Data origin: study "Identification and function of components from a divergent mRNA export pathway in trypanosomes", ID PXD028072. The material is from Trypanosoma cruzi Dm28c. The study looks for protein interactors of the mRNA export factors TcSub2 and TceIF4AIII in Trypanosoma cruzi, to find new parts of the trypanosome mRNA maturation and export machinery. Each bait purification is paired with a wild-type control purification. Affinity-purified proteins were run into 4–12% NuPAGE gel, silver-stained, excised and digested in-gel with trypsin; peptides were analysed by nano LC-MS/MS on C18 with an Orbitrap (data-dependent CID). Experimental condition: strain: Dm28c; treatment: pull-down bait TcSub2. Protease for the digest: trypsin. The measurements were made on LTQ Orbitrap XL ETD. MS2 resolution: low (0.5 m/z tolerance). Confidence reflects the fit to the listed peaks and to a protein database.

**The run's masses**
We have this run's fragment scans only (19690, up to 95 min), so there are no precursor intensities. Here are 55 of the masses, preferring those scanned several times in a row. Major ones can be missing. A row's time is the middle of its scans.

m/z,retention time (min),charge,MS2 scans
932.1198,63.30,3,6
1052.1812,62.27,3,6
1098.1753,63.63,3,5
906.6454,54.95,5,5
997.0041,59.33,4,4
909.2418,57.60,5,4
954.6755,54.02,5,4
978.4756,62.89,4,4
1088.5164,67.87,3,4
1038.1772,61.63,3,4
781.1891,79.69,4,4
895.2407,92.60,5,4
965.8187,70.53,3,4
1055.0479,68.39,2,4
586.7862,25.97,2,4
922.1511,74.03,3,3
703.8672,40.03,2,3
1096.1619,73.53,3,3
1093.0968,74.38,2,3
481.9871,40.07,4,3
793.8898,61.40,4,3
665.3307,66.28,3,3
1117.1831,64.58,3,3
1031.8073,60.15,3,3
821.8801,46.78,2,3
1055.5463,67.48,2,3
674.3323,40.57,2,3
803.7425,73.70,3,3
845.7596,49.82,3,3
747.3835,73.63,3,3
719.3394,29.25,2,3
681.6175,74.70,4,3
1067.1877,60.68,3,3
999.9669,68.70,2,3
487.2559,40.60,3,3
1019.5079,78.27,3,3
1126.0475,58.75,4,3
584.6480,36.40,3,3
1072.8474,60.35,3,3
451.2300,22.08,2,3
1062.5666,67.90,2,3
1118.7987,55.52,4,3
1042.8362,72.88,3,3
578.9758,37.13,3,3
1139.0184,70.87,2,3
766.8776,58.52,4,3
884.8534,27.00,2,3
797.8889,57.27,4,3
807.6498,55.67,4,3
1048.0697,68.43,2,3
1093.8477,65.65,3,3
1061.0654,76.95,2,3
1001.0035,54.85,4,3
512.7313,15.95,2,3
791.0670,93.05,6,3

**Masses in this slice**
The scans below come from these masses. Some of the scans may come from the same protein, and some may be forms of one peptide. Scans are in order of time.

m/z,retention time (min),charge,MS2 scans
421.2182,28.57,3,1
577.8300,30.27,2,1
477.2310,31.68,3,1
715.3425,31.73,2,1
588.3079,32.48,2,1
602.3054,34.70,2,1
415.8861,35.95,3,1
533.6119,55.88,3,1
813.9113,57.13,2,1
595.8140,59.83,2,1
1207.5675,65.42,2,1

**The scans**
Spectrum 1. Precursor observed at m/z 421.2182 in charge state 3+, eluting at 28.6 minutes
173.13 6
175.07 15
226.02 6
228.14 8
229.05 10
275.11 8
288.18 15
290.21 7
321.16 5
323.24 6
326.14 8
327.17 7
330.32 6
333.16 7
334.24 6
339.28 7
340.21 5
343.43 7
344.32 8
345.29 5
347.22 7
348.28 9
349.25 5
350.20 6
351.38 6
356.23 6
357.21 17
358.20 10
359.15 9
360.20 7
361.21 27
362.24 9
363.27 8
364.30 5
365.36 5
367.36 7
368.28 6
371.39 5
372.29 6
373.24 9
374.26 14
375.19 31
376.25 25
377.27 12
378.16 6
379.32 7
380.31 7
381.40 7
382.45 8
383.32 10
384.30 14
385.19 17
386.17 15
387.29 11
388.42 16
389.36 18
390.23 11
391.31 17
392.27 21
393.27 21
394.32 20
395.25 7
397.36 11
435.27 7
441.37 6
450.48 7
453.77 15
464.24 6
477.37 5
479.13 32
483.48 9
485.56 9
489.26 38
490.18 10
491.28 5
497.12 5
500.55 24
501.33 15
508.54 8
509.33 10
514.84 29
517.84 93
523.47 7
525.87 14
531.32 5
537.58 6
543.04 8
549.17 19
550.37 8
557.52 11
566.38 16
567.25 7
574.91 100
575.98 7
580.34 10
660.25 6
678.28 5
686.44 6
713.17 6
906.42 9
Putative peptide: LNKPMENM(ox)LR, 99%
Explained peaks:
m/z 175.07: y1
m/z 228.14: b2
m/z 288.18: y2
m/z 348.28: b6-18^2
m/z 356.23: b3
m/z 357.21: b6^2
m/z 453.77: y7^2
m/z 479.13: b8-18^2 or b8-17^2
m/z 517.84: y8^2
m/z 549.17: y4
m/z 550.37: y4 13C
m/z 574.91: y9^2
m/z 678.28: y5
m/z 906.42: y7

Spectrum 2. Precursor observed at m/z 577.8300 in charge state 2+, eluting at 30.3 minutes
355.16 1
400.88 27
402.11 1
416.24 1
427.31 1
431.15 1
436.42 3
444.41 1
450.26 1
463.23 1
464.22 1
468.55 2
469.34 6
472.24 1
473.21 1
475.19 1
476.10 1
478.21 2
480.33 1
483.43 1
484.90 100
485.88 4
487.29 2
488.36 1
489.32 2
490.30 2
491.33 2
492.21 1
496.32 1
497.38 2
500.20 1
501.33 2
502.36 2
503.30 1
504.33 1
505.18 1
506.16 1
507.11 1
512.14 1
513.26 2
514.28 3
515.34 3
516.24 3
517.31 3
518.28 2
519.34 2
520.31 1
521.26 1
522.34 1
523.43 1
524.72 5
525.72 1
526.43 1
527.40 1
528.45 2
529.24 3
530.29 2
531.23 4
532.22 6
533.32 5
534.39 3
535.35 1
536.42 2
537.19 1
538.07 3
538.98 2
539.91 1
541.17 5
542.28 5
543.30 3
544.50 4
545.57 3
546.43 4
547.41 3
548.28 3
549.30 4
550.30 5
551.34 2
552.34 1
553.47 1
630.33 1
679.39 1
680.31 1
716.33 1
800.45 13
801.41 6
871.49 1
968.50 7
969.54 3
Putative peptide: SVPAPESAIKR, 85% or something else, 15%
Explained peaks:
m/z 400.88: y7^2
m/z 469.34: y4-18
m/z 484.90: y9^2
m/z 800.45: y7
m/z 801.41: y7 13C
m/z 968.50: y9
m/z 969.54: y9 13C

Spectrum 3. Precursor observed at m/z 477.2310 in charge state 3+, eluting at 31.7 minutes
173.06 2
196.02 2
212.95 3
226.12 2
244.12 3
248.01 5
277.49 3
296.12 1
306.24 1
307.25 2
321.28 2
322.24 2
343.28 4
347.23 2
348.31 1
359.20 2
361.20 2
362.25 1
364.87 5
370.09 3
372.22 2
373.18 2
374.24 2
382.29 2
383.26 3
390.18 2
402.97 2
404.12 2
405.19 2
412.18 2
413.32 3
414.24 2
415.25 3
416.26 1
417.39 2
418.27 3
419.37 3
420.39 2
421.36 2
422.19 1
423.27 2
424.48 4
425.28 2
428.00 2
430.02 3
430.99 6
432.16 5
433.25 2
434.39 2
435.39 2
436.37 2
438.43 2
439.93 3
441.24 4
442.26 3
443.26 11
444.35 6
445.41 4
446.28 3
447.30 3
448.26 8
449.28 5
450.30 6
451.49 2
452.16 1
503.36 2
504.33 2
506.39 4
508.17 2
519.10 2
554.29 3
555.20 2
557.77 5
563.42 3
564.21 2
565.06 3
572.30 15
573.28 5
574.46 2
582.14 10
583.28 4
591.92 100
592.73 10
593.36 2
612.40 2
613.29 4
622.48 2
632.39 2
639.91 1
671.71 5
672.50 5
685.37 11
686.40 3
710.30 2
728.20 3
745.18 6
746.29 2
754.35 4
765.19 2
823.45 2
Putative peptide: SC(cam)GNYYLEAKPK, 99%
Explained peaks:
m/z 244.12: y2
m/z 248.01: b2
m/z 372.22: y3
m/z 443.26: y4
m/z 572.30: y5
m/z 573.28: y5 13C
m/z 582.14: b5
m/z 583.28: b5 13C
m/z 591.92: y10^2
m/z 685.37: y6
m/z 686.40: y6 13C
m/z 745.18: b6
m/z 746.29: b6 13C

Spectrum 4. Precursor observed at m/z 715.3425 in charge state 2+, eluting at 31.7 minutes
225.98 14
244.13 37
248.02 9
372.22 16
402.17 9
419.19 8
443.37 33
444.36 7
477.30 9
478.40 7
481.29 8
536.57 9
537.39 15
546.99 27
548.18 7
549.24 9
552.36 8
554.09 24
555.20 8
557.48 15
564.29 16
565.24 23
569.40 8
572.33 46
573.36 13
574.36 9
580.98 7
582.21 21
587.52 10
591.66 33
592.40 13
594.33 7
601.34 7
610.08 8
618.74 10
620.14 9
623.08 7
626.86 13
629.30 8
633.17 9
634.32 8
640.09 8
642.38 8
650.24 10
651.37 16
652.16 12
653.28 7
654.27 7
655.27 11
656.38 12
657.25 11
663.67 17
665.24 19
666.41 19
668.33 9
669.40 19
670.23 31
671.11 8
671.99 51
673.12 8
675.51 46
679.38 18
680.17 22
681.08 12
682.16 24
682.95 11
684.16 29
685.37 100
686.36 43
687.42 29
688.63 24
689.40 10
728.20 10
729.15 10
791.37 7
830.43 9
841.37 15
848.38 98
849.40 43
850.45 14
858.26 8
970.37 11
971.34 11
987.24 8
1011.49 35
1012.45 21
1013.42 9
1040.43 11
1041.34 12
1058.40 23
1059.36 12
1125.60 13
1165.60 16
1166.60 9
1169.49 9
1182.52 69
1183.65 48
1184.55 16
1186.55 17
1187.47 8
The same neutral mass as scan 3, in a different charge state and at about the same time. The peaks in common include that scan's b2, b5, y2, y3, y4, y5, y6 and y10^2.
Putative peptide: SC(cam)GNYYLEAKPK, 99%
Explained peaks:
m/z 244.13: y2
m/z 248.02: b2
m/z 372.22: y3
m/z 419.19: b4
m/z 443.37: y4
m/z 444.36: y4 13C
m/z 572.33: y5
m/z 573.36: y5 13C
m/z 582.21: b5
m/z 591.66: y10^2
m/z 642.38: b11^2
m/z 668.33: y6-17
m/z 671.99: y11^2
m/z 685.37: y6
m/z 686.36: y6 13C
m/z 728.20: b6-17
m/z 830.43: y7-18
m/z 848.38: y7
m/z 849.40: y7 13C
m/z 858.26: b7
m/z 970.37: b8-17
m/z 1011.49: y8
m/z 1012.45: y8 13C
m/z 1040.43: b9-18
m/z 1041.34: b9-17
m/z 1058.40: b9
m/z 1059.36: b9 13C
m/z 1125.60: y9
m/z 1165.60: y10-17
m/z 1166.60: y10-17 13C
m/z 1169.49: b10-17
m/z 1182.52: y10
m/z 1183.65: y10 13C
m/z 1186.55: b10
m/z 1187.47: b10 13C

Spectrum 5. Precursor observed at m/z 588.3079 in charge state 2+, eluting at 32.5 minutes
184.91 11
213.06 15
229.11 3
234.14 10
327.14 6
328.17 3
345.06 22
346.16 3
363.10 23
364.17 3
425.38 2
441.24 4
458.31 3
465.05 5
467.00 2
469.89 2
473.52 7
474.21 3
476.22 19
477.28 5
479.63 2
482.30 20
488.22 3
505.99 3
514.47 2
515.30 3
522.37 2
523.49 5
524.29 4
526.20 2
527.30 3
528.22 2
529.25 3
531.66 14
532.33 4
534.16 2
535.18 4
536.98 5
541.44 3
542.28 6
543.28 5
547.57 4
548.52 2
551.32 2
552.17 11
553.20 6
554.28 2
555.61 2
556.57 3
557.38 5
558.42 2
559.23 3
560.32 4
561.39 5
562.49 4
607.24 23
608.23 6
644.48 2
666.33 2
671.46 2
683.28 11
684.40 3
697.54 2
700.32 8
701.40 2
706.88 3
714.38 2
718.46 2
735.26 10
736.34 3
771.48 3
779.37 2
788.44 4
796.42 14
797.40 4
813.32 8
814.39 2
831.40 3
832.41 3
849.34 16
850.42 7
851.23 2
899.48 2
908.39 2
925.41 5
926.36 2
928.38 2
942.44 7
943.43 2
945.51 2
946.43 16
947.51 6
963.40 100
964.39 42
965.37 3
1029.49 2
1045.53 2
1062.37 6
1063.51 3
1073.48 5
Putative peptide: IVNNQMIESK, 99%
Explained peaks:
m/z 213.06: b2
m/z 234.14: y2
m/z 327.14: b3
m/z 345.06: y3-18
m/z 363.10: y3
m/z 364.17: y3 13C
m/z 441.24: b4
m/z 476.22: y4
m/z 477.28: y4 13C
m/z 482.30: y8^2
m/z 531.66: y9^2
m/z 552.17: b5-17
m/z 607.24: y5
m/z 608.23: y5 13C
m/z 683.28: b6-17
m/z 684.40: b6-17 13C
m/z 700.32: b6
m/z 701.40: b6 13C
m/z 735.26: y6
m/z 736.34: y6 13C
m/z 796.42: b7-17
m/z 797.40: b7-17 13C
m/z 813.32: b7
m/z 814.39: b7 13C
m/z 831.40: y7-18
m/z 849.34: y7
m/z 850.42: y7 13C
m/z 925.41: b8-17
m/z 926.36: b8-17 13C
m/z 942.44: b8
m/z 943.43: b8 13C
m/z 946.43: y8-17
m/z 947.51: y8-17 13C
m/z 963.40: y8
m/z 964.39: y8 13C
m/z 1029.49: b9
m/z 1062.37: y9
m/z 1063.51: y9 13C

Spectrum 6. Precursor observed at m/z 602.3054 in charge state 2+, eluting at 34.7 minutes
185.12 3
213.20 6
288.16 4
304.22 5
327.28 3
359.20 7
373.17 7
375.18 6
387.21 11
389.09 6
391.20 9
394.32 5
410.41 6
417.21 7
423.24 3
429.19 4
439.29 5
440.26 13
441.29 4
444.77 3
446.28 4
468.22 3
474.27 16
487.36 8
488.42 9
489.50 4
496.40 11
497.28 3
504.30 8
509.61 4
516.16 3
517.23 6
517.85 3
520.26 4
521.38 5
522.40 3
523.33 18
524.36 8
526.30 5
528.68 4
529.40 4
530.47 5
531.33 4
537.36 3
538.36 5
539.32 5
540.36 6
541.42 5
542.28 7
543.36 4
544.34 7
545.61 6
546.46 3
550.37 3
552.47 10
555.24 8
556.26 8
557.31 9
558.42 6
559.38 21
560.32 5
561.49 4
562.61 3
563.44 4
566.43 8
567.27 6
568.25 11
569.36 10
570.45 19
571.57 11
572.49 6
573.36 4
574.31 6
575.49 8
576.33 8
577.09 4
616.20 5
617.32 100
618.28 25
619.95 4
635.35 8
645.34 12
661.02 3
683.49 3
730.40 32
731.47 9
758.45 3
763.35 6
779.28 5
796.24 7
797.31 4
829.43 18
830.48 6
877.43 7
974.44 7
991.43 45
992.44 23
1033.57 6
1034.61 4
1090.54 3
Against scan 5, this peptide measures about 27.99 Da heavier. Recurring here: that scan's b2 and b3. Shifted by that mass: scan 5's y3 to 391.20, y4 to 504.30, y5 to 635.35, y6 to 763.35, y7 to 877.43.
Putative peptide: IVNNQMIES(fo)K, 90%
Explained peaks:
m/z 185.12: a2
m/z 213.20: b2
m/z 327.28: b3
m/z 391.20: y3
m/z 423.24: b4-18
m/z 496.40: y8^2
m/z 504.30: y4
m/z 617.32: y5-18
m/z 618.28: y5-18 13C
m/z 635.35: y5
m/z 763.35: y6
m/z 877.43: y7
m/z 974.44: y8-17
m/z 991.43: y8
m/z 992.44: y8 13C
m/z 1090.54: y9

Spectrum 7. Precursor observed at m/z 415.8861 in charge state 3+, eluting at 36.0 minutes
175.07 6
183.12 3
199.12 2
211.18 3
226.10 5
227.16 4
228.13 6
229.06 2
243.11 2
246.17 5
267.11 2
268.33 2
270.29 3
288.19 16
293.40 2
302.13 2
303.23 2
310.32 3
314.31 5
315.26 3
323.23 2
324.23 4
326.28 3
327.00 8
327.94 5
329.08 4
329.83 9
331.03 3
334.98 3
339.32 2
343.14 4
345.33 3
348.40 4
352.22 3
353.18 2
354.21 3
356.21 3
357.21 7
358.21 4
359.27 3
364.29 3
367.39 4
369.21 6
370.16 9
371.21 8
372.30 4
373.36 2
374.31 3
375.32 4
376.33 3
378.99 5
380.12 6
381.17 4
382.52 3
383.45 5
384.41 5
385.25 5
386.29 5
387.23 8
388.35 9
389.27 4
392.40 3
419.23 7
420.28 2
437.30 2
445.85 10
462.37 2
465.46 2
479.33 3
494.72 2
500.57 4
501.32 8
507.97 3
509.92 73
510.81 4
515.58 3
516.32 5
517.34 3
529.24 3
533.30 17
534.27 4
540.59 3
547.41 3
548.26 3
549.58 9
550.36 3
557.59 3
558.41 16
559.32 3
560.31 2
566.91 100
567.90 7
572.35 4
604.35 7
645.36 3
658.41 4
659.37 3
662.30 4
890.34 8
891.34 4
Compared with scan 1, this peptide measures about 16.00 Da lighter. The peaks in common include scan 1's b2, b3, y1 and y2. Moved by the same mass, divided by the ion's charge: that scan's y4 to 533.30, y5 to 662.30, y7 to 890.34, y7^2 to 445.85, y8^2 to 509.92.
Putative peptide: LNKPMENMLR, 99%
Explained peaks:
m/z 175.07: y1
m/z 228.13: b2
m/z 288.19: y2
m/z 356.21: b3
m/z 388.35: y6-18^2
m/z 419.23: y3
m/z 420.28: y3 13C
m/z 445.85: y7^2
m/z 509.92: y8^2
m/z 533.30: y4
m/z 534.27: y4 13C
m/z 566.91: y9^2
m/z 662.30: y5
m/z 890.34: y7
m/z 891.34: y7 13C

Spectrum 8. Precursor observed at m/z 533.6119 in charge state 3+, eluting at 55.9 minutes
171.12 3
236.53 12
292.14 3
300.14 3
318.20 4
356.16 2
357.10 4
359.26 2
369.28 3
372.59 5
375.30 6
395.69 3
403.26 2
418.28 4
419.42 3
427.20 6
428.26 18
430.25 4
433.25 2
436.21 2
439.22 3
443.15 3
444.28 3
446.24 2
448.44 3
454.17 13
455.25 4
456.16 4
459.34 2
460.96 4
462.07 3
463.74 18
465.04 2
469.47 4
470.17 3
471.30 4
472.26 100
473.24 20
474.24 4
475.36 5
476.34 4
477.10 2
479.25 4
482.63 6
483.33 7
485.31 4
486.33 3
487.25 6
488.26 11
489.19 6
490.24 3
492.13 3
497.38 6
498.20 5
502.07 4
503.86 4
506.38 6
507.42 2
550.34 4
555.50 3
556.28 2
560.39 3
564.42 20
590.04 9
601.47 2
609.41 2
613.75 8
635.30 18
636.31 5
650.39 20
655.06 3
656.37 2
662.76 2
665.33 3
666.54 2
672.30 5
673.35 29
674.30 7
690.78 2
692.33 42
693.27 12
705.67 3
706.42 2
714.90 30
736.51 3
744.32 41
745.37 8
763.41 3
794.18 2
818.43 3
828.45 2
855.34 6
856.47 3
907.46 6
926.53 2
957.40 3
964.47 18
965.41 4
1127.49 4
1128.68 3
Putative peptide: AVEPYIAYGYPSLR, 99%
Explained peaks:
m/z 171.12: b2
m/z 236.53: y4^2
m/z 300.14: b3
m/z 375.30: y3
m/z 428.26: y7^2
m/z 454.17: b8^2 or y4-18
m/z 463.74: y8^2
m/z 472.26: y4
m/z 473.24: y4 13C
m/z 564.42: b10^2
m/z 635.30: y5
m/z 636.31: y5 13C
m/z 650.39: y11^2
m/z 673.35: b6
m/z 692.33: y6
m/z 693.27: y6 13C
m/z 714.90: y12^2
m/z 744.32: b7
m/z 745.37: b7 13C
m/z 855.34: y7
m/z 856.47: y7 13C
m/z 907.46: b8
m/z 926.53: y8
m/z 964.47: b9
m/z 965.41: b9 13C
m/z 1127.49: b10
m/z 1128.68: b10 13C

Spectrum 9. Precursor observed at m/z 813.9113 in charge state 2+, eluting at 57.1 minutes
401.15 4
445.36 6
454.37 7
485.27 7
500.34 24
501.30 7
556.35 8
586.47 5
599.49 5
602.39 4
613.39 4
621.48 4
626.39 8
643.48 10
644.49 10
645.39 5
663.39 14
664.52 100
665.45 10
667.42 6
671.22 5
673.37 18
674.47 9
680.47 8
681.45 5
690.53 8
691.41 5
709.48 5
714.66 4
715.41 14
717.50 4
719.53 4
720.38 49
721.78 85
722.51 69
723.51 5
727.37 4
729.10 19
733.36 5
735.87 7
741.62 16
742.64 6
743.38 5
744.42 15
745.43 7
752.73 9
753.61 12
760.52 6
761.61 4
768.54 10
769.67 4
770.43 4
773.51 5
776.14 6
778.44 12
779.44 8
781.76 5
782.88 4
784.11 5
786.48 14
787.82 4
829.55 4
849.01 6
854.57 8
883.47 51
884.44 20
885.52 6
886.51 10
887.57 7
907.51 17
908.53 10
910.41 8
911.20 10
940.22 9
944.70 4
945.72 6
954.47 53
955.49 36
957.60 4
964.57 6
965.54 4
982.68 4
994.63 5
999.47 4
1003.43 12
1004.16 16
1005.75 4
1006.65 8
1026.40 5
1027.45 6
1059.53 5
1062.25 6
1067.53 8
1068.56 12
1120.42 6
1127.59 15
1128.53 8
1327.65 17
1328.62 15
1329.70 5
Compared with scan 8, this peptide measures about 27.99 Da heavier. Shared peaks include that scan's b6, b7, b8, b9 and b10. Moved by the same mass: that scan's y4 to 500.34, y5 to 663.39, y6 to 720.38, y7 to 883.47, y8 to 954.47.
Putative peptide: AVEPYIAYGYPS(fo)LR, 85% or something else, 15%
Explained peaks:
m/z 500.34: y4
m/z 501.30: y4 13C
m/z 663.39: y5
m/z 664.52: y11^2
m/z 673.37: b6
m/z 674.47: b6 13C
m/z 720.38: y6
m/z 729.10: y12^2
m/z 744.42: b7
m/z 745.43: b7 13C
m/z 778.44: y13^2
m/z 883.47: y7
m/z 884.44: y7 13C
m/z 907.51: b8
m/z 908.53: b8 13C
m/z 954.47: y8
m/z 955.49: y8 13C
m/z 964.57: b9
m/z 965.54: b9 13C
m/z 1067.53: y9
m/z 1127.59: b10
m/z 1128.53: b10 13C
m/z 1327.65: y11
m/z 1328.62: y11 13C

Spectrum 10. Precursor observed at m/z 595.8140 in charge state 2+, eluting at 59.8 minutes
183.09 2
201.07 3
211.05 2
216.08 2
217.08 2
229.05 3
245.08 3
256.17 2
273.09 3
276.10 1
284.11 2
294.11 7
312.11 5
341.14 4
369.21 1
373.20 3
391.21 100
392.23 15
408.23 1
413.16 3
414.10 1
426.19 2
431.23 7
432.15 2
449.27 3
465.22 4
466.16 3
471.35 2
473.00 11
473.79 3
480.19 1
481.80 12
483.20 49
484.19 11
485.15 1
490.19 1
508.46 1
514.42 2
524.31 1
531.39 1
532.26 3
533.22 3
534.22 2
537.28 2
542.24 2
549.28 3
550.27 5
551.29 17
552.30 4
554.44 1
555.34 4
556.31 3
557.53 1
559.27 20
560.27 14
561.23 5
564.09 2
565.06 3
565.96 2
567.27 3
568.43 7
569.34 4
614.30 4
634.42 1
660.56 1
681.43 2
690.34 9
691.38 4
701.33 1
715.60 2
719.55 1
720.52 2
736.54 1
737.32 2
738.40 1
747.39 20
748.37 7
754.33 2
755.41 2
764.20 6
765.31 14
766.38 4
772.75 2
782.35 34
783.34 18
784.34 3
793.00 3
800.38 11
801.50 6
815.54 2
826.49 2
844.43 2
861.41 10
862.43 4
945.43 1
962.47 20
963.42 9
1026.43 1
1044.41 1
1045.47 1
Putative peptide: EVTNGLWPFK, 99%
Explained peaks:
m/z 201.07: a2
m/z 229.05: b2
m/z 294.11: y2
m/z 312.11: b3-18
m/z 373.20: y3-18
m/z 391.21: y3
m/z 392.23: y3 13C
m/z 431.23: y7^2
m/z 481.80: y8^2
m/z 483.20: b5-18
m/z 559.27: y4-18
m/z 614.30: b6
m/z 690.34: y5
m/z 691.38: y5 13C
m/z 747.39: y6
m/z 748.37: y6 13C
m/z 782.35: b7-18
m/z 800.38: b7
m/z 801.50: b7 13C
m/z 861.41: y7
m/z 862.43: y7 13C
m/z 962.47: y8
m/z 963.42: y8 13C

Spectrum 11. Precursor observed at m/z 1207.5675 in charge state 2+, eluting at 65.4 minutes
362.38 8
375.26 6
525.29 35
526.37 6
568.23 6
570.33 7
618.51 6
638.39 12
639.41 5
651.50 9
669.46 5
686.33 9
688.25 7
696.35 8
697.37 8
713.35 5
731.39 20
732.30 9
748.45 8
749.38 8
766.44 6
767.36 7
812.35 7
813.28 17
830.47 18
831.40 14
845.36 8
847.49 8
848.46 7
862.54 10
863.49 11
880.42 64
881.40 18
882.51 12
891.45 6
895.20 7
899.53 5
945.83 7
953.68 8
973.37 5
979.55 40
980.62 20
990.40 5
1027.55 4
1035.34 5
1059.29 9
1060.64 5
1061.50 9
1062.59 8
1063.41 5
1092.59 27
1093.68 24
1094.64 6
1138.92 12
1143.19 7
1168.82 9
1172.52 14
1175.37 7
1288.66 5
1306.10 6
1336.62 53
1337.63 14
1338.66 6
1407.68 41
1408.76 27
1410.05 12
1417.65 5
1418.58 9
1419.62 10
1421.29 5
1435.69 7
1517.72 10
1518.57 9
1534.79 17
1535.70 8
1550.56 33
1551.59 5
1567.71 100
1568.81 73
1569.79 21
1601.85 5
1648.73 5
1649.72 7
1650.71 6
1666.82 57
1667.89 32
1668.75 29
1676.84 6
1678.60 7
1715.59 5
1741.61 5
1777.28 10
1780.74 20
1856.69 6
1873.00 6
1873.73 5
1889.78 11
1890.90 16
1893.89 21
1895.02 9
Putative peptide: YNNENIVC(cam)AEDIVNQIYTGGK, 99%
Explained peaks:
m/z 362.38: y4
m/z 375.26: b3-17
m/z 525.29: y5
m/z 526.37: y5 13C
m/z 638.39: y6
m/z 639.41: y6 13C
m/z 731.39: b6-17
m/z 732.30: b6-17 13C
m/z 749.38: y7-17
m/z 766.44: y7
m/z 830.47: b7-17
m/z 847.49: b7
m/z 863.49: y8-17
m/z 880.42: y8
m/z 881.40: y8 13C
m/z 979.55: y9
m/z 980.62: y9 13C
m/z 990.40: b8-17
m/z 1061.50: b9-17
m/z 1092.59: y10
m/z 1093.68: y10 13C
m/z 1336.62: y12
m/z 1337.63: y12 13C
m/z 1407.68: y13
m/z 1408.76: y13 13C
m/z 1417.65: b12-18
m/z 1418.58: b12-17
m/z 1419.62: b12-17 13C
m/z 1435.69: b12
m/z 1517.72: b13-17
m/z 1518.57: b13-17 13C
m/z 1534.79: b13
m/z 1535.70: b13 13C
m/z 1567.71: y14
m/z 1568.81: y14 13C
m/z 1648.73: b14
m/z 1649.72: y15-17
m/z 1650.71: y15-17 13C
m/z 1666.82: y15
m/z 1667.89: y15 13C
m/z 1889.78: b16
m/z 1893.89: y17
m/z 1895.02: y17 13C

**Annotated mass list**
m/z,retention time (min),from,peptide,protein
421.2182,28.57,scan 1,LNKPMENM(ox)LR,60S ribosomal protein L7 (V5DR72)
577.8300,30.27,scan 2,SVPAPESAIKR,60S ribosomal protein L7 (V5DR72)
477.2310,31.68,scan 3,SC(cam)GNYYLEAKPK,60S ribosomal protein L7 (V5DR72)
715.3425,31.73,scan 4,SC(cam)GNYYLEAKPK,60S ribosomal protein L7 (V5DR72)
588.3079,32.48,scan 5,IVNNQMIESK,60S ribosomal protein L7 (V5DR72)
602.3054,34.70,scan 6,IVNNQMIES(fo)K,60S ribosomal protein L7 (V5DR72)
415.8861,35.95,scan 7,LNKPMENMLR,60S ribosomal protein L7 (V5DR72)
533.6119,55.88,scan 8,AVEPYIAYGYPSLR,60S ribosomal protein L7 (V5DR72)
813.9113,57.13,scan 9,AVEPYIAYGYPS(fo)LR,60S ribosomal protein L7 (V5DR72)
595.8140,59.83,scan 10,EVTNGLWPFK,60S ribosomal protein L7 (V5DR72)
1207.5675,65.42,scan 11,YNNENIVC(cam)AEDIVNQIYTGGK,60S ribosomal protein L7 (V5DR72)

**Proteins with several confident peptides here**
- Scans 1, 2, 3, 4, 5, 6, 7, 8, 9, 10 and 11: 7 peptides of 60S ribosomal protein L7 (TCDM_01378, V5DR72). These scans cover residues 5-15, 71-82, 119-142, 163-193 and 197-206 of its 242 residues.